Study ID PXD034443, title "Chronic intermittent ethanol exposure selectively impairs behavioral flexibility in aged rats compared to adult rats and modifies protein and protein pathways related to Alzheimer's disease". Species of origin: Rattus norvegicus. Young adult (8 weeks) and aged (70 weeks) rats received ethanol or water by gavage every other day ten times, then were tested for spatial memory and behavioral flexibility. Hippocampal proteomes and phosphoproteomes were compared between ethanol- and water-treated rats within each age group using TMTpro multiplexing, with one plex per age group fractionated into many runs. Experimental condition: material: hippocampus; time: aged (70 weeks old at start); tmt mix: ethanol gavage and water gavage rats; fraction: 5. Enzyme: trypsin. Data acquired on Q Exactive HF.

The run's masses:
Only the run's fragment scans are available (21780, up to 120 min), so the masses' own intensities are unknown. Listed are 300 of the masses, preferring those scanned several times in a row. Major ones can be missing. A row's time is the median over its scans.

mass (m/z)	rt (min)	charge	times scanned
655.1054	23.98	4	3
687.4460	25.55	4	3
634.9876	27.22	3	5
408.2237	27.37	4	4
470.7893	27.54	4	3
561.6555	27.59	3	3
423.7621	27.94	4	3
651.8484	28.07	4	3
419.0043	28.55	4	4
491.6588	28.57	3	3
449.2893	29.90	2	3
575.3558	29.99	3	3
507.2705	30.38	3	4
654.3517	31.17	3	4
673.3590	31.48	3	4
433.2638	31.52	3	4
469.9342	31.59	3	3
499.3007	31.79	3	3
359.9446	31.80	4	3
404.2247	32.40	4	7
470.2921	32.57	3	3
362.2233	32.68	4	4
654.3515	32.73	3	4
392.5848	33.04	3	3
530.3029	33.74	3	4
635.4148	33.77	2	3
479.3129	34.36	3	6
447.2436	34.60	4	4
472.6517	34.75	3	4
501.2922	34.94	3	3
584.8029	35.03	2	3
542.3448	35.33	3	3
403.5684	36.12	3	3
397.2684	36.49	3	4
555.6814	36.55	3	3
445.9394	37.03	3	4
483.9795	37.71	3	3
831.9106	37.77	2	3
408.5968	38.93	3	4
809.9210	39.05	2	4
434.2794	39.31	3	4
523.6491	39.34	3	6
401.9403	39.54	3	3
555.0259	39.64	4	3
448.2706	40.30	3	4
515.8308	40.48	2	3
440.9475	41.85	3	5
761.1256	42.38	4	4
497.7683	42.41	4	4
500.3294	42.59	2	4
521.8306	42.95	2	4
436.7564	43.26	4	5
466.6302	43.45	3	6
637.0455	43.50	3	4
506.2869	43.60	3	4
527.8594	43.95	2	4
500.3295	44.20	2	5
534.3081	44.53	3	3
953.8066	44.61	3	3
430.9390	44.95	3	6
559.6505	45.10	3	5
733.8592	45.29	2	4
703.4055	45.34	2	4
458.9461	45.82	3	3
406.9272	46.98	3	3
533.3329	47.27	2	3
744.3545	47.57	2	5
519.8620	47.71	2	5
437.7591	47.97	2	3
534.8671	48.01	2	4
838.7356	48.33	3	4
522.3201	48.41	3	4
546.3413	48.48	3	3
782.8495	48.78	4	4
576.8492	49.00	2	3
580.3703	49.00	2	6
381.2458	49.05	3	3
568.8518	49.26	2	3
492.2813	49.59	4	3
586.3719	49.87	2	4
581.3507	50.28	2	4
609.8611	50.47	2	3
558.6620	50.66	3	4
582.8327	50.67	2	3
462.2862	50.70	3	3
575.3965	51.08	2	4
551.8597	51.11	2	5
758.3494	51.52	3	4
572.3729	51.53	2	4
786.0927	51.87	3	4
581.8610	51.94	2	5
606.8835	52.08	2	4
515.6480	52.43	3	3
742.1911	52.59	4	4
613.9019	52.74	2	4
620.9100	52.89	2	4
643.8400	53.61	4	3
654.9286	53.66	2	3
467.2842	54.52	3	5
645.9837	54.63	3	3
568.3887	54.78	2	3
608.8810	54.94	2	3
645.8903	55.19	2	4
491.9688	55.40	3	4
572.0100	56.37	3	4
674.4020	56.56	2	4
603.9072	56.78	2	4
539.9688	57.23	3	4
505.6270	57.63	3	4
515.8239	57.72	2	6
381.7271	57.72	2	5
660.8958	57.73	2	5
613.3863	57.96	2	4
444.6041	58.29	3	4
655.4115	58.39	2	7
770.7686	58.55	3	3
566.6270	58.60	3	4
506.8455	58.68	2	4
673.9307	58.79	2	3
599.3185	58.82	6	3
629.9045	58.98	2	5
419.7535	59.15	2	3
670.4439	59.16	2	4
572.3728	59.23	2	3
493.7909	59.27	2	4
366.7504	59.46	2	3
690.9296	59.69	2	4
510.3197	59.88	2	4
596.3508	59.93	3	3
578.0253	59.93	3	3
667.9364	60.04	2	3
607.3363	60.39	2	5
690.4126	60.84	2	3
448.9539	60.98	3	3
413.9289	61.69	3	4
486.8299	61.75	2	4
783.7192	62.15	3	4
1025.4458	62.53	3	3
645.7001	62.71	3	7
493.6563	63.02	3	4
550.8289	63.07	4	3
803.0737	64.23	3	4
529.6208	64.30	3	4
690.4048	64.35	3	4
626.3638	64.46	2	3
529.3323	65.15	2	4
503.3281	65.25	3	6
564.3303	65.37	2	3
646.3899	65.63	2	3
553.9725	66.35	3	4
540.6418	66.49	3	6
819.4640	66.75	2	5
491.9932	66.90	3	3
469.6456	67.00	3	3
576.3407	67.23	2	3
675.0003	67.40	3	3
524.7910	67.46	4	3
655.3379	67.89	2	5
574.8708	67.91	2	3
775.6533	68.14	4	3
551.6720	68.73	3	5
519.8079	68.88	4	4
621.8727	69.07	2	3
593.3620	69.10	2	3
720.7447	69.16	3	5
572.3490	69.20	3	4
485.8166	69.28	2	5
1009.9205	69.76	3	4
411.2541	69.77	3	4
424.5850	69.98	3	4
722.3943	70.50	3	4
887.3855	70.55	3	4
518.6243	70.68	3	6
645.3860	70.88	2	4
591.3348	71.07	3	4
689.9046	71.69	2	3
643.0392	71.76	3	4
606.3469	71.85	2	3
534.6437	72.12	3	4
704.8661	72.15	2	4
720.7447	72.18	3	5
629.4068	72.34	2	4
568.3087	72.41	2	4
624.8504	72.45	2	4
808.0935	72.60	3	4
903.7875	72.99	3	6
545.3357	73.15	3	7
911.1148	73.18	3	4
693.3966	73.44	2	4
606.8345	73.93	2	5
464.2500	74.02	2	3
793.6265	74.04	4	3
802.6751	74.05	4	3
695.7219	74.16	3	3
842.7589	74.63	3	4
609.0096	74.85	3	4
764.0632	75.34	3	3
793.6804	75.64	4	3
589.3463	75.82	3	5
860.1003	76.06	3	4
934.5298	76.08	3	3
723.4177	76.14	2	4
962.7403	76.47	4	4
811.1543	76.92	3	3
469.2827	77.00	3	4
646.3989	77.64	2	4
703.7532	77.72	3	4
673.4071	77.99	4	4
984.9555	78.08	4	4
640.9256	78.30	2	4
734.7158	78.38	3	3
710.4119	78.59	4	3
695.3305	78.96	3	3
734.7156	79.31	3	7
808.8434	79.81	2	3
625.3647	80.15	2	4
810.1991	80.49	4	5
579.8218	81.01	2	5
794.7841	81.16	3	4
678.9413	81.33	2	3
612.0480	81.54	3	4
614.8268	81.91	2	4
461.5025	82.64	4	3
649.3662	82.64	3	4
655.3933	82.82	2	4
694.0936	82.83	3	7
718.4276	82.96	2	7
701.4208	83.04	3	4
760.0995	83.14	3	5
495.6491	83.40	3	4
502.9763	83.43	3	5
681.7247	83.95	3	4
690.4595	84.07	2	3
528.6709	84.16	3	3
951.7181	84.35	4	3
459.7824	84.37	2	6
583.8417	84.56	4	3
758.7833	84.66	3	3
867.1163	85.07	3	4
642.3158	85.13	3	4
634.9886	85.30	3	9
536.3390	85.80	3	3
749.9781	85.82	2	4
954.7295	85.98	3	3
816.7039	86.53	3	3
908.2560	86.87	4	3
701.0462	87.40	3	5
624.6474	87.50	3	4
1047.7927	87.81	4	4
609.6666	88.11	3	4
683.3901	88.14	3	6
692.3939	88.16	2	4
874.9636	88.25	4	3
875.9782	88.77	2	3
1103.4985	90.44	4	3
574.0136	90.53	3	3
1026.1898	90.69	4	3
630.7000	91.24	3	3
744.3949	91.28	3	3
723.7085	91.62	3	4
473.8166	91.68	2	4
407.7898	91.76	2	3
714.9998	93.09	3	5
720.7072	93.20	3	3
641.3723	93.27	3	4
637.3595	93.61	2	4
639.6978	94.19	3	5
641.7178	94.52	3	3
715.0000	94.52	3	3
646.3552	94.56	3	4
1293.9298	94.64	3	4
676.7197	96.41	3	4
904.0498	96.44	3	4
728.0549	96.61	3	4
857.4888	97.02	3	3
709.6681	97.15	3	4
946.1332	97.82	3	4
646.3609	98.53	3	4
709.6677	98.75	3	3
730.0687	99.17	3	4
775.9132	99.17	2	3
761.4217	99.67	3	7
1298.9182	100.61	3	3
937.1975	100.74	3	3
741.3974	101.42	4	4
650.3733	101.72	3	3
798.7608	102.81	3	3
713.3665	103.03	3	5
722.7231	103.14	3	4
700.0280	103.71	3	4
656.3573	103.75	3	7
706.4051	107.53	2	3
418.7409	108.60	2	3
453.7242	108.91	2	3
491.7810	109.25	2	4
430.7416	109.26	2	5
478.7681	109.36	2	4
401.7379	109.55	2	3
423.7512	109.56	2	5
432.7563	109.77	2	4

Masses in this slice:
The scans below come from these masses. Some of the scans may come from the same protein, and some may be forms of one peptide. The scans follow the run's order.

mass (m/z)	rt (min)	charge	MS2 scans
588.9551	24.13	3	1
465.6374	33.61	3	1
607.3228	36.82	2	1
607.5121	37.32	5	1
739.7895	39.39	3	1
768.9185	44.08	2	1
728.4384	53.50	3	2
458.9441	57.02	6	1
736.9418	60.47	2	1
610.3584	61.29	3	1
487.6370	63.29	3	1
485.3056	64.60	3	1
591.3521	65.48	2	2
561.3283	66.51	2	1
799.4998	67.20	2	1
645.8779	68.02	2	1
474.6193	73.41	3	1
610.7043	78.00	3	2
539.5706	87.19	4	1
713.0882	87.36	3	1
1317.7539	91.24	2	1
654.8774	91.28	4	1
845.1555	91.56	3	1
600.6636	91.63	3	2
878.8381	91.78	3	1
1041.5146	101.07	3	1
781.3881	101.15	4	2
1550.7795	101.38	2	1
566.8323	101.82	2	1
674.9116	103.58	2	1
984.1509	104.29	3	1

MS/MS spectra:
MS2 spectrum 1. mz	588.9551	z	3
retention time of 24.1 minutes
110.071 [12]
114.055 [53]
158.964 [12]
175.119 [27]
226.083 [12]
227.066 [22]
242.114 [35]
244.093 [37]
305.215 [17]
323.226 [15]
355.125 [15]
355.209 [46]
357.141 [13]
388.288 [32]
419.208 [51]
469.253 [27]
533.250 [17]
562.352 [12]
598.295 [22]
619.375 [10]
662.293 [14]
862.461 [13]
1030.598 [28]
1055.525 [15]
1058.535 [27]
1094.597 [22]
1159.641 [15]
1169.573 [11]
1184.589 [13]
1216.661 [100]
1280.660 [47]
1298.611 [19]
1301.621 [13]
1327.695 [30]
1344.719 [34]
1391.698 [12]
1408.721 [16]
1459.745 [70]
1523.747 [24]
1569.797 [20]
Candidates:
1. [Acetyl]-AQDQGEK[TMTpro]ENPM[Oxidation]R: 99%
Protein: Large ribosomal subunit protein uL5 (Rpl11, P62914)
Peak labels: 114.055 (b1), 175.119 (y1), 242.114 (b2), 305.215 (cleaved tag), 355.209 (y3-CH4SO), 357.141 (b3), 419.208 (y3), 469.253 (y4-CH4SO), 533.250 (y4), 598.295 (y5-CH4SO), 619.375 (int GEK[TMTpro]), 662.293 (y5), 1030.598 (y6-CH4SO), 1094.597 (y6), 1159.641 (y7-CH4SO), 1216.661 (y8-CH4SO), 1280.660 (y8), 1344.719 (y9-CH4SO), 1391.698 (y9-NH3), 1408.721 (y9), 1459.745 (y10-CH4SO), 1523.747 (y10)

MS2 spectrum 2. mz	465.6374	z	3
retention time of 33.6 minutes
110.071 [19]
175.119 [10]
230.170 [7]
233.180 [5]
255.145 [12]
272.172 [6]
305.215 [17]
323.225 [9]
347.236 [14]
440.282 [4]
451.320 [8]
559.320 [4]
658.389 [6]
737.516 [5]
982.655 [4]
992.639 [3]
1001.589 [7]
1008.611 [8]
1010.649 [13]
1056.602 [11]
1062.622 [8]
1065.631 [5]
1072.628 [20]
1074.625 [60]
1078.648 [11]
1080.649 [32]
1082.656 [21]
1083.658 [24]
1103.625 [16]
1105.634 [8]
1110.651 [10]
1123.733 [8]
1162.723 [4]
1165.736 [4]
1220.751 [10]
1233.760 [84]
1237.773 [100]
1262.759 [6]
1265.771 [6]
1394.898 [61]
Candidates:
1. [TMTpro]-K[TMTpro]VSSLPR: 90%
Protein: Isoamyl acetate-hydrolyzing esterase 1 homolog (Iah1, Q711G3)
Peak labels: 175.119 (y1), 255.145 (y2-NH3), 272.172 (y2), 305.215 (cleaved tag), 559.320 (y5), 658.389 (y6), 737.516 (b1), 982.655 (a4), 992.639 (b4-H2O), 1010.649 (b4), 1123.733 (b5), 1394.898 (prec)

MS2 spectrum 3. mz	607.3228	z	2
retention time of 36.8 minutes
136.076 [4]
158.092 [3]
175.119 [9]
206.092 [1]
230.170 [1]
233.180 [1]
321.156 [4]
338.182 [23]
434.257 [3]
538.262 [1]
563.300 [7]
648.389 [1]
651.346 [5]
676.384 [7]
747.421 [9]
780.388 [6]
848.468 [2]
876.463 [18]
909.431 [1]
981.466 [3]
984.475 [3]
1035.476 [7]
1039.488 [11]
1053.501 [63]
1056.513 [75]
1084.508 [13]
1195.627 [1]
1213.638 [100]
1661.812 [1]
Candidates:
1. [TMTpro]-EEIAEYR: 99%
Protein: Neurofilament medium polypeptide (Nefm, P12839)
Peak labels: 136.076 (immonium Y), 158.092 (y1-NH3), 175.119 (y1), 321.156 (y2-NH3), 338.182 (y2), 434.257 (b1), 538.262 (y4), 563.300 (b2), 648.389 (a3), 651.346 (y5), 676.384 (b3), 747.421 (b4), 780.388 (y6), 848.468 (a5), 876.463 (b5), 1213.638 (prec)

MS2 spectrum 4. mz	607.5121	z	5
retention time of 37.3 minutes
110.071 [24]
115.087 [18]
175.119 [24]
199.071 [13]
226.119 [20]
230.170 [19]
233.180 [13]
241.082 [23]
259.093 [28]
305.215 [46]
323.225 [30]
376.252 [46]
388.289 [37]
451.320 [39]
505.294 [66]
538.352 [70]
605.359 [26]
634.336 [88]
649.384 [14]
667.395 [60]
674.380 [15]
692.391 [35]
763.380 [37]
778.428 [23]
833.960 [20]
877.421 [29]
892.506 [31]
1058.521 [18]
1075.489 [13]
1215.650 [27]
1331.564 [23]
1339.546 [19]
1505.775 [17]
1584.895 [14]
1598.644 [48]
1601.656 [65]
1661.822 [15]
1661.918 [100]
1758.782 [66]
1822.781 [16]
Candidates:
1. [TMTpro]-AEEEGGSEEEVGDK[TMTpro]SPQESK[TMTpro]: 90%
Protein: Neurofilament medium polypeptide (Nefm, P12839)
Peak labels: 305.215 (cleaved tag), 376.252 (b1), 451.320 (y1), 505.294 (b2), 538.352 (y2), 605.359 (int GDK[TMTpro]), 634.336 (b3), 649.384 (y3-H2O), 667.395 (y3), 692.391 (int GDK[TMTpro]S), 763.380 (b4), 778.428 (y4-NH3), 877.421 (b6), 892.506 (y5), 1075.489 (b8-H2O)

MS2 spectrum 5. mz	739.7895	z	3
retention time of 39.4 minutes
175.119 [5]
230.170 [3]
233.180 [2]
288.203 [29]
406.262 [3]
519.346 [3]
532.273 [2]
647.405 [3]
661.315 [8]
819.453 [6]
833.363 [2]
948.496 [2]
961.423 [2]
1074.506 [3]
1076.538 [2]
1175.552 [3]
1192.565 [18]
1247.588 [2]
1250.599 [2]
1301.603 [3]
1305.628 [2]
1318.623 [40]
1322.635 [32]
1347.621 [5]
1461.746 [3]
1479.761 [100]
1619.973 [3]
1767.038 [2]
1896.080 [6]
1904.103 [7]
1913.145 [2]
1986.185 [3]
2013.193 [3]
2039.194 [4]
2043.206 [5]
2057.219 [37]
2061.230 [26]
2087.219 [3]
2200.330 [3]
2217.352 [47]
Candidates:
1. [TMTpro]-K[TMTpro]RPETVATQFK[TMTpro]: 60%
Protein: Unconventional myosin-Ic (Myo1c, Q63355), if the peptide is right
Peak labels: 1619.973 (b9), 1767.038 (b10), 2217.352 (prec)
Probably mixed in: [TMTpro]-TIQGDEEDLR (2+, m/z 740.38): 175.119 (y1), 288.203 (y2), 519.346 (b2), 532.273 (y4), 647.405 (b3), 661.315 (y5), 819.453 (b5), 833.363 (y7), 948.496 (b6), 961.423 (y8), 1074.506 (y9), 1192.565 (b8)

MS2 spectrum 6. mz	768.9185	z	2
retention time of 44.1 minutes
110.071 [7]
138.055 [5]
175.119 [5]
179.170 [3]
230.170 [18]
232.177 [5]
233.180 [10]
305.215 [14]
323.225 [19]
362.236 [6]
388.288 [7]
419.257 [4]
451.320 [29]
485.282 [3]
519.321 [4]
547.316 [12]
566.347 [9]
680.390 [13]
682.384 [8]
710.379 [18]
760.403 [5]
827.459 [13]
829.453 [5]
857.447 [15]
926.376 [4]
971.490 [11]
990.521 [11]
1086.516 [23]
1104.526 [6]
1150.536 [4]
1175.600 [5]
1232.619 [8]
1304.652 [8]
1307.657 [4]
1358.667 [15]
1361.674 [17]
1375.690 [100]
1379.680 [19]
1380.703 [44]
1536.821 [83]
Candidates:
1. [TMTpro]-GGQYFNDK[TMTpro]: 99%
Protein: Synaptic vesicle glycoprotein 2A (Sv2a, Q02563)
Peak labels: 305.215 (cleaved tag), 362.236 (b1), 419.257 (b2), 451.320 (y1), 519.321 (a3), 547.316 (b3), 566.347 (y2), 680.390 (y3), 682.384 (a4), 710.379 (b4), 760.403 (prec-NH3++), 827.459 (y4), 829.453 (a5), 857.447 (b5), 971.490 (b6), 990.521 (y5), 1086.516 (b7), 1175.600 (y7), 1536.821 (prec)

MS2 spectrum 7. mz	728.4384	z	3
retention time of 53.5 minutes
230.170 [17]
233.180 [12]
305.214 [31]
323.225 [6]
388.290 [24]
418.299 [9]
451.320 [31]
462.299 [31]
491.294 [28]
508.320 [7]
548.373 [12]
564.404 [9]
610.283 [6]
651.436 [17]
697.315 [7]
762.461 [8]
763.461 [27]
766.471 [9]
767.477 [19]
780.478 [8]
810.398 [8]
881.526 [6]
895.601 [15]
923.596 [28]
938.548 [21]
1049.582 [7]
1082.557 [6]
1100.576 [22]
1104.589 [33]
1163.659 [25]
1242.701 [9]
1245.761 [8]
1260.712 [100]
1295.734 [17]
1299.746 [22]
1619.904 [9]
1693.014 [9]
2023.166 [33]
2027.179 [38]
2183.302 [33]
Candidates:
1. [TMTpro]-WK[TMTpro]PPQGTESIK[TMTpro]: 99%
Protein: Isoform 2 of Poly(U)-binding-splicing factor PUF60 (Puf60, Q9WV25-2) (or a close relative)
Peak labels: 305.214 (cleaved tag), 451.320 (y1), 462.299 (b2++), 491.294 (b1), 564.404 (y2), 610.283 (int PPQGTE), 651.436 (y3), 762.461 (y4-H2O), 780.478 (y4), 881.526 (y5), 895.601 (a2), 923.596 (b2), 938.548 (y6), 1049.582 (y7-NH3), 1163.659 (y8), 1242.701 (y9-H2O), 1245.761 (b5), 1260.712 (y9), 1619.904 (b9), 1693.014 (y10), 2183.302 (prec)

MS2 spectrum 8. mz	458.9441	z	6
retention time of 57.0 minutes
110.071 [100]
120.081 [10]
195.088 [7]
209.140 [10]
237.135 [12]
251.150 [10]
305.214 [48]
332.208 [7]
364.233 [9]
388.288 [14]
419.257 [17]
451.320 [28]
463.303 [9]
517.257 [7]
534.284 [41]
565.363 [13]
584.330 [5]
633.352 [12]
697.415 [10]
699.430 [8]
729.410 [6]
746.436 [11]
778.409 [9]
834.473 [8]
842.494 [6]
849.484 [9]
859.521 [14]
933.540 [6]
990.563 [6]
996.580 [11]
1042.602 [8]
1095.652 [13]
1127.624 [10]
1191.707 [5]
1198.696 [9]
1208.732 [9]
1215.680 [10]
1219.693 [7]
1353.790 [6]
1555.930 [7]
Candidates:
1. [TMTpro]-NDVILHVLPLHHVHGVVNK[TMTpro]: 99%
Protein: Acyl-CoA synthetase family member 3 (Acsf3, D3ZUX7)
Peak labels: 110.071 (immonium H), 195.088 (int HG), 209.140 (int HV-CO), 237.135 (int HV), 251.150 (int LH), 305.214 (cleaved tag), 364.233 (int ILH), 419.257 (b1), 451.320 (y1), 463.303 (int VILH), 517.257 (b2-NH3), 534.284 (b2), 565.363 (y2), 584.330 (int PLHHV), 633.352 (b3), 729.410 (b4-NH3), 746.436 (b4), 842.494 (b5-NH3), 859.521 (b5), 996.580 (b6), 1095.652 (b7), 1191.707 (b8-NH3), 1208.732 (b8), 1555.930 (b11)

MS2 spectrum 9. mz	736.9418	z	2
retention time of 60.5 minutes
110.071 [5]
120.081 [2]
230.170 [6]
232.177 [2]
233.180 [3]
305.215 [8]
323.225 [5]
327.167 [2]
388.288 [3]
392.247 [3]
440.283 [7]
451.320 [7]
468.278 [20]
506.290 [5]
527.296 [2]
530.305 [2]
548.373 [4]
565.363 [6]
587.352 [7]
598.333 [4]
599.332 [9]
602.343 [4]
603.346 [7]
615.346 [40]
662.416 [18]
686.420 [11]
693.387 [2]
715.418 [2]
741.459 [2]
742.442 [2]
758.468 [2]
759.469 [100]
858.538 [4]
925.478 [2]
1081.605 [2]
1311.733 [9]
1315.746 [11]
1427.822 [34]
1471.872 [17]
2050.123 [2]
Candidates:
1. [TMTpro]-YFVPPNK[TMTpro]: 99%
Protein: Pyruvate dehydrogenase phosphatase regulatory subunit, mitochondrial (Pdpr, A0A8I5ZQQ3)
Peak labels: 120.081 (immonium F), 305.215 (cleaved tag), 440.283 (a1), 451.320 (y1), 468.278 (b1), 565.363 (y2), 587.352 (a2), 615.346 (b2), 662.416 (y3), 686.420 (a3), 741.459 (y4-H2O), 742.442 (y4-NH3), 759.469 (y4), 858.538 (y5)

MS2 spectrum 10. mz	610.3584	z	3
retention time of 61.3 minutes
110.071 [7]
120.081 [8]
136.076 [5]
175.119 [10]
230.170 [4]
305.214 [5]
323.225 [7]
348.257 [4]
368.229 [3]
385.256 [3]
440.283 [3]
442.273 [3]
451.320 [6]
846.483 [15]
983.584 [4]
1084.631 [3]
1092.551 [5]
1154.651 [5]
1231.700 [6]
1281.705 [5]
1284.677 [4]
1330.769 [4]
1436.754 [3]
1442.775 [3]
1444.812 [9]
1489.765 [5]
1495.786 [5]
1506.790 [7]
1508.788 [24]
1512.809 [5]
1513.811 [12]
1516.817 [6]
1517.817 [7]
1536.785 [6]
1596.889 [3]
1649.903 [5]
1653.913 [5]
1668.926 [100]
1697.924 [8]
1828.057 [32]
Candidates:
1. [TMTpro]-K[TMTpro]MDTFVNPLR: 99%
Protein: Sorting nexin 13 (Snx13, A0A8I6GI34)
Peak labels: 120.081 (immonium F), 175.119 (y1), 305.214 (cleaved tag), 368.229 (y3-NH3), 385.256 (y3), 846.483 (y7), 983.584 (b3), 1084.631 (b4), 1092.551 (y9), 1231.700 (b5), 1330.769 (b6), 1444.812 (b7)

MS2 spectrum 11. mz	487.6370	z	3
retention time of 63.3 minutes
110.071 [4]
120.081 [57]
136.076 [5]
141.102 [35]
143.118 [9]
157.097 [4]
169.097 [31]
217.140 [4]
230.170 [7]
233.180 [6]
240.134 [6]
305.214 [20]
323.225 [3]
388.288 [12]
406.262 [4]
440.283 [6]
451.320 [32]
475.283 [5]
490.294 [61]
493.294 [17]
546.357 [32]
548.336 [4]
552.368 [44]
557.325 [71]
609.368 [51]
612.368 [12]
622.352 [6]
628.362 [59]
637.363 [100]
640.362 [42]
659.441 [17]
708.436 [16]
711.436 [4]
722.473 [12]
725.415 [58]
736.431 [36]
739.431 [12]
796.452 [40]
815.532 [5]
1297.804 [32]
Candidates:
1. [TMTpro]-TSFVGITK[TMTpro]: 99%
Protein: Synaptic vesicle glycoprotein 2A (Sv2a, Q02563)
Peak labels: 120.081 (immonium F), 305.214 (cleaved tag), 406.262 (b1), 451.320 (y1), 475.283 (b2-H2O), 493.294 (b2), 552.368 (y2), 612.368 (a3), 622.352 (b3-H2O), 640.362 (b3), 711.436 (a4), 722.473 (y4), 739.431 (b4), 796.452 (b5)

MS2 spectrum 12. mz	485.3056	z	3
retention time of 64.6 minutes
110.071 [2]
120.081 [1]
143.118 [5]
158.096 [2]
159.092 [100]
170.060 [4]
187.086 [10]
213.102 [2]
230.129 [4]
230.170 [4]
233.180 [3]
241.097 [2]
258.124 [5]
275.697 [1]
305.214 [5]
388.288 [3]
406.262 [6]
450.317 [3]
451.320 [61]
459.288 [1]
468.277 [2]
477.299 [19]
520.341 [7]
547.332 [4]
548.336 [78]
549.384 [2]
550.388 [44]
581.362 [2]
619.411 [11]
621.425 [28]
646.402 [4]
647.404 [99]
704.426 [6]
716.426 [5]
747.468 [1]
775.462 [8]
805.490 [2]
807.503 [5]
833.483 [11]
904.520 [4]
Candidates:
1. [TMTpro]-TAAVWAVK[TMTpro]: 99%
Protein: Phospholipase A-2-activating protein (Plaa, P54319)
Peak labels: 159.092 (immonium W), 230.129 (int WA-CO), 258.124 (int WA), 275.697 (y2++), 305.214 (cleaved tag), 406.262 (b1), 451.320 (y1), 459.288 (b2-H2O), 477.299 (b2), 520.341 (a3), 548.336 (b3), 550.388 (y2), 619.411 (a4), 621.425 (y3), 647.404 (b4), 805.490 (a5), 807.503 (y4), 833.483 (b5), 904.520 (b6)

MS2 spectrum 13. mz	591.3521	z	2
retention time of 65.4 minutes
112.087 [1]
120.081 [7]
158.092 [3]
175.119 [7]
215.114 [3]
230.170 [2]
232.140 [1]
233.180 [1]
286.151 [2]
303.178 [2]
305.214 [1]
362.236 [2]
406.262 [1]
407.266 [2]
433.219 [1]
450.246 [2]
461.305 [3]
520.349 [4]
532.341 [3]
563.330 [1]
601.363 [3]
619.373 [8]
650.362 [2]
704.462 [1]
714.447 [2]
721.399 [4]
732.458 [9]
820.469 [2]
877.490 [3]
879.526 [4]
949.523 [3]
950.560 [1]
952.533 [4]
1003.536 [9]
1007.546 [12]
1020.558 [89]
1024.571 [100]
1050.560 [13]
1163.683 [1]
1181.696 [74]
Candidates:
1. [TMTpro]-GVASLFAGR: 99%
Protein: Cartilage acidic protein 1 (Crtac1, A0A096MJG4)
Peak labels: 112.087 (immonium R-NH3), 120.081 (immonium F), 158.092 (y1-NH3), 175.119 (y1), 215.114 (y2-NH3), 232.140 (y2), 286.151 (y3-NH3), 303.178 (y3), 305.214 (cleaved tag), 362.236 (b1), 433.219 (y4-NH3), 450.246 (y4), 461.305 (b2), 532.341 (b3), 563.330 (y5), 601.363 (b4-H2O), 619.373 (b4), 650.362 (y6), 704.462 (a5), 714.447 (b5-H2O), 721.399 (y7), 732.458 (b5), 820.469 (y8), 879.526 (b6), 950.560 (b7), 1181.696 (prec)

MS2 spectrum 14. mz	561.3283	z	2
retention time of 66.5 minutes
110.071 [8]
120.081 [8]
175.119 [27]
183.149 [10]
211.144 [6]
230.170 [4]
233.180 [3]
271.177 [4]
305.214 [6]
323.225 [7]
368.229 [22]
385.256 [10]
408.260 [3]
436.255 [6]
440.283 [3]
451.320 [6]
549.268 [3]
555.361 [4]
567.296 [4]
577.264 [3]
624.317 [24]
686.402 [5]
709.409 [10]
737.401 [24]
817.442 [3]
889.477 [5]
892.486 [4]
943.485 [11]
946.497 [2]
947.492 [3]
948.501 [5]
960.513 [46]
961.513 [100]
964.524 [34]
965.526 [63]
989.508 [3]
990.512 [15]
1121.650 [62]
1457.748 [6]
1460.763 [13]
Candidates:
1. [TMTpro]-MMGIPIR: 99%
Protein: Threonine synthase-like 1 (Thnsl1, E9PTK4)
Peak labels: 175.119 (y1), 271.177 (y2-NH3), 305.214 (cleaved tag), 368.229 (y3-NH3), 385.256 (y3), 408.260 (a1), 436.255 (b1), 555.361 (y5), 567.296 (b2), 624.317 (b3), 686.402 (y6), 709.409 (a4), 737.401 (b4), 1121.650 (prec)

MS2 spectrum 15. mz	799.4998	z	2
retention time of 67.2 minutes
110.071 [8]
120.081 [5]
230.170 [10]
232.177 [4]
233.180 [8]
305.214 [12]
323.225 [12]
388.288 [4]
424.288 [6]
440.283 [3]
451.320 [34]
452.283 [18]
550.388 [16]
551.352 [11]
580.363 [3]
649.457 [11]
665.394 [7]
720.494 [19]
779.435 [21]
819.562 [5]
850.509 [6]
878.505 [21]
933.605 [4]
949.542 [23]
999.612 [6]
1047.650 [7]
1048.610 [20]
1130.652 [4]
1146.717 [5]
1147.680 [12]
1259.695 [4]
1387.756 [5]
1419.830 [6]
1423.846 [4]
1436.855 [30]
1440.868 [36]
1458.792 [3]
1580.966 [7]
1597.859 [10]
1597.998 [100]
Candidates:
1. [TMTpro]-FVNNVAVVK[TMTpro]: 99%
Protein: Sosondowah ankyrin repeat domain family member A (ENSRNOG00000065856, A0A8I6A207)
Peak labels: 120.081 (immonium F), 305.214 (cleaved tag), 424.288 (a1), 451.320 (y1), 452.283 (b1), 550.388 (y2), 551.352 (b2), 649.457 (y3), 665.394 (b3), 720.494 (y4), 779.435 (b4), 819.562 (y5), 850.509 (a5), 878.505 (b5), 933.605 (y6), 949.542 (b6), 1047.650 (y7), 1048.610 (b7), 1130.652 (b8-NH3), 1146.717 (y8), 1147.680 (b8), 1597.998 (prec)

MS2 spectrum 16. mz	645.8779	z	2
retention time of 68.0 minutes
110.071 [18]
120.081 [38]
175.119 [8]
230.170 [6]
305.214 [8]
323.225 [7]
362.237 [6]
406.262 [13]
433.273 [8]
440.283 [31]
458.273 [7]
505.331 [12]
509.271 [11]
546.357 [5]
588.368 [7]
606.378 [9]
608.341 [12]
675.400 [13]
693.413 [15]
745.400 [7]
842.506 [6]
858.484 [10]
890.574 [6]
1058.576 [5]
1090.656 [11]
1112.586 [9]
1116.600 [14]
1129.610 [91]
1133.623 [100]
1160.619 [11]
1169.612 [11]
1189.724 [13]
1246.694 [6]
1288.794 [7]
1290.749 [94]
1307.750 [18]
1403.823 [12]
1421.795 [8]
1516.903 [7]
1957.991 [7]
Candidates:
1. [TMTpro]-QIFLGGVD[Dehydrated]R: 35%
Protein: ADP/ATP translocase 1 (Slc25a4, Q05962), if the peptide is right
Peak labels: 120.081 (immonium F), 175.119 (y1), 305.214 (cleaved tag), 433.273 (b1), 546.357 (b2), 745.400 (y7), 858.484 (y8), 1290.749 (prec)

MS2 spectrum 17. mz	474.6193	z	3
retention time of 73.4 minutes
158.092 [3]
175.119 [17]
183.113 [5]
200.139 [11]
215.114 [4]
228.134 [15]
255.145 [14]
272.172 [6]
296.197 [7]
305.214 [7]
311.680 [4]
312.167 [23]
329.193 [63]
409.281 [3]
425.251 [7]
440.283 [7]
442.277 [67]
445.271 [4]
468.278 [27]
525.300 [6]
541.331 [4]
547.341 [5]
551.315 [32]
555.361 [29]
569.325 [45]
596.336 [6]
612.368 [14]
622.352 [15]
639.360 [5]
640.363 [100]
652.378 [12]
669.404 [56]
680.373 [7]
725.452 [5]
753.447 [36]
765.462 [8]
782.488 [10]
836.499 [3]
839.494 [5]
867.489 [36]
Candidates:
1. [TMTpro]-YTALNLIGPR: 99%
Protein: Pyruvate dehydrogenase phosphatase regulatory subunit, mitochondrial (Pdpr, A0A8I5ZQQ3)
Peak labels: 158.092 (y1-NH3), 175.119 (y1), 200.139 (int LN-CO), 228.134 (int LN), 255.145 (y2-NH3), 272.172 (y2), 305.214 (cleaved tag), 312.167 (y3-NH3), 329.193 (y3), 425.251 (y4-NH3), 440.283 (a1), 442.277 (y4), 468.278 (b1), 541.331 (a2), 551.315 (b2-H2O), 555.361 (y5), 569.325 (b2), 612.368 (a3), 622.352 (b3-H2O), 640.363 (b3), 652.378 (y6-NH3), 669.404 (y6), 725.452 (a4), 753.447 (b4), 765.462 (y7-NH3), 782.488 (y7), 836.499 (y8-NH3), 839.494 (a5), 867.489 (b5)

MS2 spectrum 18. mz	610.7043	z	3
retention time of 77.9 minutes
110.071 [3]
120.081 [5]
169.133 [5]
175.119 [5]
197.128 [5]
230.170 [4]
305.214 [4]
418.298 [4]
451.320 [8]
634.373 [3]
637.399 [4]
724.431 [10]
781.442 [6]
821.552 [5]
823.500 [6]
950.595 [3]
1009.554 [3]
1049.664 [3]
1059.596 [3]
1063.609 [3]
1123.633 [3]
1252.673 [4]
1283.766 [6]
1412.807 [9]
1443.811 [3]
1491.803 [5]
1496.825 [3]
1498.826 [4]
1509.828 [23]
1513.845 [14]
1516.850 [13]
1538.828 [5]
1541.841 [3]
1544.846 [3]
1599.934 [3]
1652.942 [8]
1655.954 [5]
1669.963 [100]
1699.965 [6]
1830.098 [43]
Candidates:
1. [TMTpro]-IESFVETLK[TMTpro]R: 99%
Protein: Translation initiation factor eIF2B subunit beta (Eif2b2, Q62818)
Peak labels: 120.081 (immonium F), 175.119 (y1), 305.214 (cleaved tag), 418.298 (b1), 634.373 (b3), 781.442 (b4), 821.552 (y4), 950.595 (y5), 1009.554 (b6), 1049.664 (y6), 1283.766 (y8), 1412.807 (y9), 1830.098 (prec)

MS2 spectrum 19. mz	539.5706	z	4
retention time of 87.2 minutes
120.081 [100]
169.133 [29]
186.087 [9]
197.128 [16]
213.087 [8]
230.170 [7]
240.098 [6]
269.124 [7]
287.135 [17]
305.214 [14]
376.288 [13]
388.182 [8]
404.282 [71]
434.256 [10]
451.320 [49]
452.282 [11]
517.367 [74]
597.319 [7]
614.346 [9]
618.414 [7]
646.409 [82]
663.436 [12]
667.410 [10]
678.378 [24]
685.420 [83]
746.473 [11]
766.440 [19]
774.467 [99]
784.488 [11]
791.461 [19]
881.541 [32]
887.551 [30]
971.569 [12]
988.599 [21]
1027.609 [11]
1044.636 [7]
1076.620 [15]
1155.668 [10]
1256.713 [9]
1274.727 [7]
Candidates:
1. [TMTpro]-VLEQLTGQTPVFSK[TMTpro]: 99%
Protein: Large ribosomal subunit protein uL5 (Rpl11, P62914)
Peak labels: 120.081 (immonium F), 169.133 (int PV-CO), 186.087 (int GQ), 197.128 (int PV), 269.124 (int TGQ-H2O), 287.135 (int TGQ), 305.214 (cleaved tag), 376.288 (a1), 388.182 (int TGQT), 404.282 (b1), 451.320 (y1), 517.367 (b2), 618.414 (a3), 646.409 (b3), 667.410 (y3-H2O), 685.420 (y3), 746.473 (a4), 774.467 (b4), 784.488 (y4), 881.541 (y5), 887.551 (b5), 971.569 (b6-NH3), 988.599 (b6), 1027.609 (b7-H2O), 1155.668 (b8-H2O), 1256.713 (b9-H2O), 1274.727 (b9)

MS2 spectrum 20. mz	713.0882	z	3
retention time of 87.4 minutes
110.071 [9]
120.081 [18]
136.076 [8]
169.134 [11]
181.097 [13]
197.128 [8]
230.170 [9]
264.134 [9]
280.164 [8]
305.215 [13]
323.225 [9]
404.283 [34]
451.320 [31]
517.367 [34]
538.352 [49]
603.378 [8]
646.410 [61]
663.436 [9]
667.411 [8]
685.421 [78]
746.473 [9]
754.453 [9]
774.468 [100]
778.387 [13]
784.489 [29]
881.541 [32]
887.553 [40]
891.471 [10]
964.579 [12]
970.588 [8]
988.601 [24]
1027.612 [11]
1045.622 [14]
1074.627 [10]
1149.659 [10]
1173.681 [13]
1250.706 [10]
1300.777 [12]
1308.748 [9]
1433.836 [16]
Relative to scan 19, the neutral mass is about 18.01 Da lighter. The peaks in common include scan 19's b3, b4, b5, b6, y1, y3, y4 and y5.
Candidates:
1. [TMTpro]-VLEQLTGQT[Dehydrated]PVFSK[TMTpro]: 90%
Protein: Large ribosomal subunit protein uL5 (Rpl11, P62914)
Peak labels: 120.081 (immonium F), 169.134 (int PV-CO), 181.097 (int T[Dehydrated]P), 197.128 (int PV), 280.164 (int T[Dehydrated]PV), 305.215 (cleaved tag), 404.283 (b1), 451.320 (y1), 517.367 (b2), 538.352 (y2), 646.410 (b3), 667.411 (y3-H2O), 685.421 (y3), 746.473 (a4), 774.468 (b4), 784.489 (y4), 881.541 (y5), 887.553 (b5), 964.579 (y6), 970.588 (b6-H2O), 988.601 (b6), 1027.612 (b7-H2O), 1045.622 (b7), 1074.627 (y7-H2O), 1149.659 (y8), 1173.681 (b8), 1250.706 (y9)

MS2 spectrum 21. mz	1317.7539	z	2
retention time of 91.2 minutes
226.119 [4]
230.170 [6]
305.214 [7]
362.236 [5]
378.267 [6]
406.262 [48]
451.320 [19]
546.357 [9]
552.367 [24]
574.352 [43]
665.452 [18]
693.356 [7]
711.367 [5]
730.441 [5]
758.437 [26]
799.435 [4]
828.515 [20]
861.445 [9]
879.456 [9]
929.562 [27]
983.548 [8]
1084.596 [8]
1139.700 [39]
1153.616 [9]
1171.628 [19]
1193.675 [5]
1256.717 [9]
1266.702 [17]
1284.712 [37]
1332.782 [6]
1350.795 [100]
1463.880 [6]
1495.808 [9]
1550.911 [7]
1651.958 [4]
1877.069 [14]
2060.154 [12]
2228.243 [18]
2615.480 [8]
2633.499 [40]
Candidates:
1. [TMTpro]-TPAPSPQTSIPNPITYLTK[TMTpro]: 99%
Protein: NADH dehydrogenase [ubiquinone] 1 beta subcomplex subunit 10 (Ndufb10, A6HCX0)
Peak labels: 226.119 (int PQ), 305.214 (cleaved tag), 378.267 (a1), 406.262 (b1), 451.320 (y1), 546.357 (a3), 552.367 (y2), 574.352 (b3), 665.452 (y3), 730.441 (a5), 758.437 (b5), 828.515 (y4), 929.562 (y5), 983.548 (b7), 1084.596 (b8), 1139.700 (y7), 1153.616 (b9-H2O), 1171.628 (b9), 1256.717 (a10), 1266.702 (b10-H2O), 1284.712 (b10), 1332.782 (y9-H2O), 1350.795 (y9), 1463.880 (y10), 1495.808 (b12), 1550.911 (y11), 1651.958 (y12), 1877.069 (y14)

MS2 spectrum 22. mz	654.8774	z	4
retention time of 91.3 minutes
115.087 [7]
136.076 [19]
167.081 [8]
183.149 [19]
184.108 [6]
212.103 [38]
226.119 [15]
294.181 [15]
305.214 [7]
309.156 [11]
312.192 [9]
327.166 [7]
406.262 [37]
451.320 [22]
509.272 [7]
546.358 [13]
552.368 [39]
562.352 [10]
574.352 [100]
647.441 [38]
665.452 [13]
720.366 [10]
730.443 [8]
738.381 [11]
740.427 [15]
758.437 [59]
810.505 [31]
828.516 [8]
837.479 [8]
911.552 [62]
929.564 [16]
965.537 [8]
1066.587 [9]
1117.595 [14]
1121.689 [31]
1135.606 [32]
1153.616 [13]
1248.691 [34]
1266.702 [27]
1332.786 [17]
Candidates: no reliable match

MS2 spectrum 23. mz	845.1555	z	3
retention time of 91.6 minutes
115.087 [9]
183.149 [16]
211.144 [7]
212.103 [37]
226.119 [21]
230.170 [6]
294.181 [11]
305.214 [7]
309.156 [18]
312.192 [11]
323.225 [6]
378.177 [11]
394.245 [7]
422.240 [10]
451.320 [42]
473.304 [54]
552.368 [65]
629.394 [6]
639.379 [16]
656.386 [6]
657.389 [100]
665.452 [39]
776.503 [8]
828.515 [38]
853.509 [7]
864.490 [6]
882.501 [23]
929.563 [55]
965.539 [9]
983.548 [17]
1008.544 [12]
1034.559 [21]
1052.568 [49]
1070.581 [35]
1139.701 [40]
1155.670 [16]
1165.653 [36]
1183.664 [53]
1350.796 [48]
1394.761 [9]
Against scan 21, this peptide measures about 101.05 Da lighter. Shared peaks include scan 21's y1, y2, y3, y4, y5, y7 and y9. Shifted by that mass: scan 21's b3 to 473.304 (b2 here), b5 to 657.389 (b4 here), b7 to 882.501 (b6 here), b8 to 983.548 (b7 here), b9 to 1070.581 (b8 here).
Candidates:
1. [TMTpro]-PAPSPQTSIPNPITYLTK[TMTpro]: 99%
Protein: NADH dehydrogenase [ubiquinone] 1 beta subcomplex subunit 10 (Ndufb10, A6HCX0)
Peak labels: 183.149 (int IP-CO), 211.144 (int IP), 212.103 (int PN), 226.119 (int PQ), 294.181 (int PIT-H2O), 305.214 (cleaved tag), 309.156 (int PNP), 312.192 (int PIT), 422.240 (int IPNP), 451.320 (y1), 473.304 (b2), 552.368 (y2), 629.394 (a4), 639.379 (b4-H2O), 657.389 (b4), 665.452 (y3), 828.515 (y4), 864.490 (b6-H2O), 882.501 (b6), 929.563 (y5), 965.539 (b7-H2O), 983.548 (b7), 1052.568 (b8-H2O), 1070.581 (b8), 1139.701 (y7), 1155.670 (a9), 1165.653 (b9-H2O), 1183.664 (b9), 1350.796 (y9), 1394.761 (b11)

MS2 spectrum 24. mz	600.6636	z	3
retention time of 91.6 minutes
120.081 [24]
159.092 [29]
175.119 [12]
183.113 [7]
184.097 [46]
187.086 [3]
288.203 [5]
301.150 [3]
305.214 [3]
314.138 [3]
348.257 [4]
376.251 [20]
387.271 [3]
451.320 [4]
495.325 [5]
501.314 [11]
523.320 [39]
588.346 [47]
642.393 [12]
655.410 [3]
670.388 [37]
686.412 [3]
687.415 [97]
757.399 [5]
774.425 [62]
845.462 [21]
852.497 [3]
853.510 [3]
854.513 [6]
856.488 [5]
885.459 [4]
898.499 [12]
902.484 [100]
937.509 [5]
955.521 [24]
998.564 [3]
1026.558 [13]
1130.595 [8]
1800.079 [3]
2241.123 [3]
Candidates:
1. [TMTpro]-AFFK[Succinyl]GAWSNVLR: 90%
Protein: ADP/ATP translocase 1 (Slc25a4, Q05962) (or a close relative)
Peak labels: 120.081 (immonium F), 159.092 (immonium W), 175.119 (y1), 288.203 (y2), 301.150 (int SNV), 305.214 (cleaved tag), 348.257 (a1), 376.251 (b1), 387.271 (y3), 495.325 (a2), 501.314 (y4), 523.320 (b2), 588.346 (y5), 642.393 (a3), 670.388 (b3), 757.399 (y6-NH3), 774.425 (y6), 845.462 (y7), 885.459 (y8-NH3), 898.499 (b4), 902.484 (y8), 937.509 (b5-H2O), 955.521 (b5), 998.564 (a6), 1026.558 (b6), 1130.595 (y9)

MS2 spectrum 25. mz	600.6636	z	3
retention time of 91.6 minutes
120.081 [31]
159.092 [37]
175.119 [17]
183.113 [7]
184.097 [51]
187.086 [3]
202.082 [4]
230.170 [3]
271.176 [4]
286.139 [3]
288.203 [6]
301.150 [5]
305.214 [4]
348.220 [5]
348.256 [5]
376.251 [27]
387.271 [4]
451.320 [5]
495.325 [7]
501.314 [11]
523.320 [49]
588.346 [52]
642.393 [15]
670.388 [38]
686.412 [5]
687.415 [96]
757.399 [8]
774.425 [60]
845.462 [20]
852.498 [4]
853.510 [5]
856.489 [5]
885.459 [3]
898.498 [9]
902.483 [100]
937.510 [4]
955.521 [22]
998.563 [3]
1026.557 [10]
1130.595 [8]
The same precursor as scan 24 and at about the same time. Shared peaks include that scan's y2, y3, y4, y5, y6, y7, y8 and y9.
Candidates:
1. [TMTpro]-AFFK[Succinyl]GAWSNVLR: 90%
Protein: ADP/ATP translocase 1 (Slc25a4, Q05962) (or a close relative)
Peak labels: 120.081 (immonium F), 159.092 (immonium W), 175.119 (y1), 202.082 (int SN), 271.176 (y2-NH3), 286.139 (int K[Succinyl]G), 288.203 (y2), 301.150 (int SNV), 305.214 (cleaved tag), 348.256 (a1), 376.251 (b1), 387.271 (y3), 495.325 (a2), 501.314 (y4), 523.320 (b2), 588.346 (y5), 642.393 (a3), 670.388 (b3), 757.399 (y6-NH3), 774.425 (y6), 845.462 (y7), 885.459 (y8-NH3), 898.498 (b4), 902.483 (y8), 937.510 (b5-H2O), 955.521 (b5), 998.563 (a6), 1026.557 (b6), 1130.595 (y9)

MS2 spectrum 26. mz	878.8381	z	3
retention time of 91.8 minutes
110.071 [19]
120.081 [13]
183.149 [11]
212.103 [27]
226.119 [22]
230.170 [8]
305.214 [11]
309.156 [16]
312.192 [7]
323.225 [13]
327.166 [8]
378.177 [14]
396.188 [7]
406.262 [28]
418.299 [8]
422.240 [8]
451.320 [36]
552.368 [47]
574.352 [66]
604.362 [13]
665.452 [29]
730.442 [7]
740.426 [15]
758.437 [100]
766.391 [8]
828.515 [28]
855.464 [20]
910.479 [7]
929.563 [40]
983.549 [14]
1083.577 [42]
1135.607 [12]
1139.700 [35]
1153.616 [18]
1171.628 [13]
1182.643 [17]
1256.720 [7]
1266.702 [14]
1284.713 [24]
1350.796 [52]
The same neutral mass as scan 21, at another charge. Recurring here: that scan's b10, y1, y2, y3, y4, y5, y7 and y9.
Candidates:
1. [TMTpro]-TPAPSPQTSIPNPITYLTK[TMTpro]: 99%
Protein: NADH dehydrogenase [ubiquinone] 1 beta subcomplex subunit 10 (Ndufb10, A6HCX0)
Peak labels: 212.103 (int PN), 226.119 (int PQ), 305.214 (cleaved tag), 309.156 (int PNP), 312.192 (int PIT), 327.166 (int PQT), 406.262 (b1), 422.240 (int IPNP), 451.320 (y1), 552.368 (y2), 574.352 (b3), 665.452 (y3), 730.442 (a5), 740.426 (b5-H2O), 758.437 (b5), 828.515 (y4), 929.563 (y5), 983.549 (b7), 1139.700 (y7), 1153.616 (b9-H2O), 1171.628 (b9), 1256.720 (a10), 1266.702 (b10-H2O), 1284.713 (b10), 1350.796 (y9)

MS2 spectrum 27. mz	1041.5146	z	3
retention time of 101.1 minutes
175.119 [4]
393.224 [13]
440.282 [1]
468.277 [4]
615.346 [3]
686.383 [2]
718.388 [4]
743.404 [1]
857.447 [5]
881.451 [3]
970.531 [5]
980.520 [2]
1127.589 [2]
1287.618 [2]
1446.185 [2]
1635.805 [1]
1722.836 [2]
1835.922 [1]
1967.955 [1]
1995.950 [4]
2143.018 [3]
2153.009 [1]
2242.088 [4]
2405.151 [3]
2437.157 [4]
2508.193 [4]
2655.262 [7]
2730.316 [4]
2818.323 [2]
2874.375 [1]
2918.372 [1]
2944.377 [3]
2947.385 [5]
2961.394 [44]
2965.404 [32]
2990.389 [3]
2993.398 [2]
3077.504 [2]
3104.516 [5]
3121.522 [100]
Candidates: no peptide assigned

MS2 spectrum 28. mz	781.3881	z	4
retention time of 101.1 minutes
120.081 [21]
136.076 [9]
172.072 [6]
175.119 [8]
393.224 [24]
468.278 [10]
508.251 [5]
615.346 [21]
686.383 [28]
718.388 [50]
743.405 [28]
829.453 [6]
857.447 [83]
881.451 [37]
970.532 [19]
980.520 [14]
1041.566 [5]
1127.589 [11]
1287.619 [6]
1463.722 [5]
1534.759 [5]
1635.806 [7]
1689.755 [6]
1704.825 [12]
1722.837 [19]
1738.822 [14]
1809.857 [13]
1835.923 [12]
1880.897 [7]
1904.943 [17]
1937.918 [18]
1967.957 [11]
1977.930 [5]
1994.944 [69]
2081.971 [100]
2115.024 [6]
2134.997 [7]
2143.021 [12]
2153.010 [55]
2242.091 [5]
Candidates: none found

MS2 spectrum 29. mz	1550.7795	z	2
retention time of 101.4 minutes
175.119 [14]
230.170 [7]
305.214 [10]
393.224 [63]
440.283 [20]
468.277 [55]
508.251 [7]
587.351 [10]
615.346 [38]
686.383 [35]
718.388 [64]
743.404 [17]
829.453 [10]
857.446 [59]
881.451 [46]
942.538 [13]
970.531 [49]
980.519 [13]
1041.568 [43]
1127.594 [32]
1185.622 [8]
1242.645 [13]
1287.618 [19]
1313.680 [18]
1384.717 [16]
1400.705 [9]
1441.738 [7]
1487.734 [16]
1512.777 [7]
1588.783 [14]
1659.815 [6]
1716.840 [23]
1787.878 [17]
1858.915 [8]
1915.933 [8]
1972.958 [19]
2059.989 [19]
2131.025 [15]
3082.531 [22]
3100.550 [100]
Candidates:
1. [TMTpro]-YFAGNLASGGAAGATSLC[Carbamidomethyl]FVYPLDFAR: 99%
Protein: ADP/ATP translocase 1 (Slc25a4, Q05962) (or a close relative)
Peak labels: 175.119 (y1), 305.214 (cleaved tag), 393.224 (y3), 440.283 (a1), 468.277 (b1), 508.251 (y4), 587.351 (a2), 615.346 (b2), 686.383 (b3), 718.388 (y6), 743.404 (b4), 829.453 (a5), 857.446 (b5), 881.451 (y7), 942.538 (a6), 970.531 (b6), 980.519 (y8), 1041.568 (b7), 1127.594 (y9), 1185.622 (b9), 1242.645 (b10), 1287.618 (y10), 1313.680 (b11), 1384.717 (b12), 1400.705 (y11), 1441.738 (b13), 1487.734 (y12), 1512.777 (b14), 1588.783 (y13), 1659.815 (y14), 1716.840 (y15), 1787.878 (y16), 1858.915 (y17), 1915.933 (y18), 1972.958 (y19), 2059.989 (y20), 2131.025 (y21), 3100.550 (prec)

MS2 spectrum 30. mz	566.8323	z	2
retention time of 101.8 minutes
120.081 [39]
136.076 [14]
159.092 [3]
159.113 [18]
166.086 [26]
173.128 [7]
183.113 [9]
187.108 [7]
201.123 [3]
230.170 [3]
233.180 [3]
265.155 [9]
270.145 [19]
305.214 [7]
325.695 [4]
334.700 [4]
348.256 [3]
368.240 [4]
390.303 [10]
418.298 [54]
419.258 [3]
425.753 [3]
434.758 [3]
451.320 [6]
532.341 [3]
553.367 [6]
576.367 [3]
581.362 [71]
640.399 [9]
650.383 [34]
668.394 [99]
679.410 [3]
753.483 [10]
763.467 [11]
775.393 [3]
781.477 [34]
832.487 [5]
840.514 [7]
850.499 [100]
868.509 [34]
Candidates:
1. [TMTpro]-LYSLSVF: 45%
2. [TMTpro]-IYSISVF: 45%
3. [TMTpro]-IYSLSVF: 5%
The sequence fits with Ile and with Leu.
Protein: Phospholipase A-2-activating protein (Plaa, P54319) (or a close relative)
Peak labels (top candidate): 120.081 (immonium F), 136.076 (immonium Y), 159.113 (int SV-CO), 166.086 (y1), 173.128 (int SL-CO), 183.113 (int SL-H2O), 187.108 (int SV), 201.123 (int SL), 265.155 (y2), 305.214 (cleaved tag), 390.303 (a1), 418.298 (b1), 553.367 (a2), 581.362 (b2), 640.399 (a3), 650.383 (b3-H2O), 668.394 (b3), 753.483 (a4), 763.467 (b4-H2O), 781.477 (b4), 840.514 (a5), 850.499 (b5-H2O), 868.509 (b5)

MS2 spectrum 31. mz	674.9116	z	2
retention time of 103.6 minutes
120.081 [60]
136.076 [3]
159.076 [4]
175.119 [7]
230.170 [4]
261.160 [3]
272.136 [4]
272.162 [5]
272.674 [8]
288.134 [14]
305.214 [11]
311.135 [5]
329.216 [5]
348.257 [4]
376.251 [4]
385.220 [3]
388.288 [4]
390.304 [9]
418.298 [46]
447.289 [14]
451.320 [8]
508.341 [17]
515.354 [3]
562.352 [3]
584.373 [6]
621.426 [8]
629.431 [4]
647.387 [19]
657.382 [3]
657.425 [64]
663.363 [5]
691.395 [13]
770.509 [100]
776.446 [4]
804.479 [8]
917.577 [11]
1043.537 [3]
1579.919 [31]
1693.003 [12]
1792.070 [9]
Candidates:
1. [TMTpro]-AAPILFASAAL: 98%
Protein: Synaptic vesicle glycoprotein 2A (Sv2a, Q02563)
Peak labels: 120.081 (immonium F), 159.076 (int AS), 261.160 (int LF), 305.214 (cleaved tag), 348.257 (a1), 376.251 (b1), 447.289 (b2), 629.431 (a4), 657.425 (b4), 770.509 (b5), 917.577 (b6)

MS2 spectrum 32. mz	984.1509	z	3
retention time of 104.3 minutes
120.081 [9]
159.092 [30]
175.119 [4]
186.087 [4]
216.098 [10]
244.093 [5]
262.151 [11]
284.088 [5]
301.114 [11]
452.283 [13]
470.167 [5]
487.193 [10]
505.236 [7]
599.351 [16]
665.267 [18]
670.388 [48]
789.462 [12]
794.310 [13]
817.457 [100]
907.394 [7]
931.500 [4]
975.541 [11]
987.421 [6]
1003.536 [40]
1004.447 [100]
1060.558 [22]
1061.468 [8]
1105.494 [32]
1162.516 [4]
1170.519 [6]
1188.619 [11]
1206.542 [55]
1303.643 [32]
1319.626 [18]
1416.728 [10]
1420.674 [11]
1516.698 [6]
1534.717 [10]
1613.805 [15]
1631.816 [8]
Candidates:
1. [TMTpro]-FFAFWGQDLNTLTTPLEC[Carbamidomethyl]GGESR: 99%
Protein: Pyruvate dehydrogenase phosphatase regulatory subunit, mitochondrial (Pdpr, A0A8I5ZQQ3)
Peak labels: 120.081 (immonium F), 159.092 (immonium W), 175.119 (y1), 186.087 (int GQ), 216.098 (y4-NH3++), 244.093 (int QD), 262.151 (y2), 301.114 (int GQD), 452.283 (b1), 487.193 (int WGQD), 505.236 (y5), 599.351 (b2), 665.267 (y6), 670.388 (b3), 789.462 (a4), 794.310 (y7), 817.457 (b4), 907.394 (y8), 975.541 (a5), 987.421 (y9-NH3), 1003.536 (b5), 1004.447 (y9), 1060.558 (b6), 1105.494 (y10), 1188.619 (b7), 1206.542 (y11), 1303.643 (b8), 1319.626 (y12), 1416.728 (b9), 1420.674 (y13), 1516.698 (y14-H2O), 1534.717 (y14), 1613.805 (b11-H2O), 1631.816 (b11)

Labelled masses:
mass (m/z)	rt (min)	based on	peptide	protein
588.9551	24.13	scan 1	[Acetyl]-AQDQGEK[TMTpro]ENPM[Oxidation]R	Rpl11
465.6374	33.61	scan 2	[TMTpro]-K[TMTpro]VSSLPR	Iah1
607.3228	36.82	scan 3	[TMTpro]-EEIAEYR	Nefm
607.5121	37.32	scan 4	[TMTpro]-AEEEGGSEEEVGDK[TMTpro]SPQESK[TMTpro]	Nefm
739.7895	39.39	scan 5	[TMTpro]-K[TMTpro]RPETVATQFK[TMTpro] (uncertain)	Myo1c, if the peptide is right
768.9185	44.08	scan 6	[TMTpro]-GGQYFNDK[TMTpro]	Sv2a
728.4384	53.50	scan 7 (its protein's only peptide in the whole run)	[TMTpro]-WK[TMTpro]PPQGTESIK[TMTpro]	Puf60 (or a close relative) (rests on one peptide)
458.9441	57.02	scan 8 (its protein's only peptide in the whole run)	[TMTpro]-NDVILHVLPLHHVHGVVNK[TMTpro]	Acsf3 (rests on one peptide)
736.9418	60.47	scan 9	[TMTpro]-YFVPPNK[TMTpro]	Pdpr
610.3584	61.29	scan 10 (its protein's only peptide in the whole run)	[TMTpro]-K[TMTpro]MDTFVNPLR	Snx13 (rests on one peptide)
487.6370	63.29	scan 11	[TMTpro]-TSFVGITK[TMTpro]	Sv2a
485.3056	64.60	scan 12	[TMTpro]-TAAVWAVK[TMTpro]	Plaa
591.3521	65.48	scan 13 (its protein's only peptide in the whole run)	[TMTpro]-GVASLFAGR	Crtac1 (rests on one peptide)
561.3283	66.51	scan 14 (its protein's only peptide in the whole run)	[TMTpro]-MMGIPIR	Thnsl1 (rests on one peptide)
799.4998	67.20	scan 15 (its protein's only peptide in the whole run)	[TMTpro]-FVNNVAVVK[TMTpro]	Sosondowah ankyrin repeat domain family member A (A0A8I6A207) (rests on one peptide)
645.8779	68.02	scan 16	[TMTpro]-QIFLGGVD[Dehydrated]R (only a guess)	Slc25a4, if the peptide is right
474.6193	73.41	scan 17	[TMTpro]-YTALNLIGPR	Pdpr
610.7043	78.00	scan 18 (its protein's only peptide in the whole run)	[TMTpro]-IESFVETLK[TMTpro]R	Eif2b2 (rests on one peptide)
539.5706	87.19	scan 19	[TMTpro]-VLEQLTGQTPVFSK[TMTpro]	Rpl11
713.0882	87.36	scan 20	[TMTpro]-VLEQLTGQT[Dehydrated]PVFSK[TMTpro]	Rpl11
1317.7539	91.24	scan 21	[TMTpro]-TPAPSPQTSIPNPITYLTK[TMTpro]	Ndufb10
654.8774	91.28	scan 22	no label	-
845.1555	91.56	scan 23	[TMTpro]-PAPSPQTSIPNPITYLTK[TMTpro]	Ndufb10
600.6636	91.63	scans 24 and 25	[TMTpro]-AFFK[Succinyl]GAWSNVLR	Slc25a4 (or a close relative)
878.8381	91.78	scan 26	[TMTpro]-TPAPSPQTSIPNPITYLTK[TMTpro]	Ndufb10
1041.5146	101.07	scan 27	no label	-
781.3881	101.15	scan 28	no label	-
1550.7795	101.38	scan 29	[TMTpro]-YFAGNLASGGAAGATSLC[Carbamidomethyl]FVYPLDFAR	Slc25a4 (or a close relative)
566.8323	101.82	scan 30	[TMTpro]-LYSLSVF (I or L uncertain)	Plaa (or a close relative)
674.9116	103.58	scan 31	[TMTpro]-AAPILFASAAL	Sv2a
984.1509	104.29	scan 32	[TMTpro]-FFAFWGQDLNTLTTPLEC[Carbamidomethyl]GGESR	Pdpr

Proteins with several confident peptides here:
- Scans 1, 19 and 20: 2 peptides of Large ribosomal subunit protein uL5 (Rpl11, P62914). These scans cover residues 2-13 and 39-52 of its 178 residues.
- Scans 3 and 4: 2 peptides of Neurofilament medium polypeptide (Nefm, P12839). These scans cover residues 314-320 and 707-726 of its 846 residues.
- Scans 6, 11 and 31: 3 peptides of Synaptic vesicle glycoprotein 2A (Sv2a, Q02563). These scans cover residues 508-515 and 705-723 of its 742 residues.
- Scans 9, 17 and 32: 3 peptides of Pyruvate dehydrogenase phosphatase regulatory subunit, mitochondrial (Pdpr, A0A8I5ZQQ3). These scans cover residues 533-539, 670-679 and 767-789 of its 928 residues.
- Scans 12 and 30: 2 peptides of Phospholipase A-2-activating protein (Plaa, P54319). These scans cover residues 151-158 and 234-240 of its 795 residues. 1 of the peptides could also come from a close relative.
- Scans 21, 23 and 26: 2 peptides of NADH dehydrogenase [ubiquinone] 1 beta subcomplex subunit 10 (Ndufb10, A6HCX0). These scans cover residues 17-35 of its 176 residues.
- Scans 24, 25 and 29: 2 peptides of ADP/ATP translocase 1 (Slc25a4, Q05962). These scans cover residues 112-138 and 269-280 of its 298 residues. Each could also come from a close relative. Scan 16 may belong here too.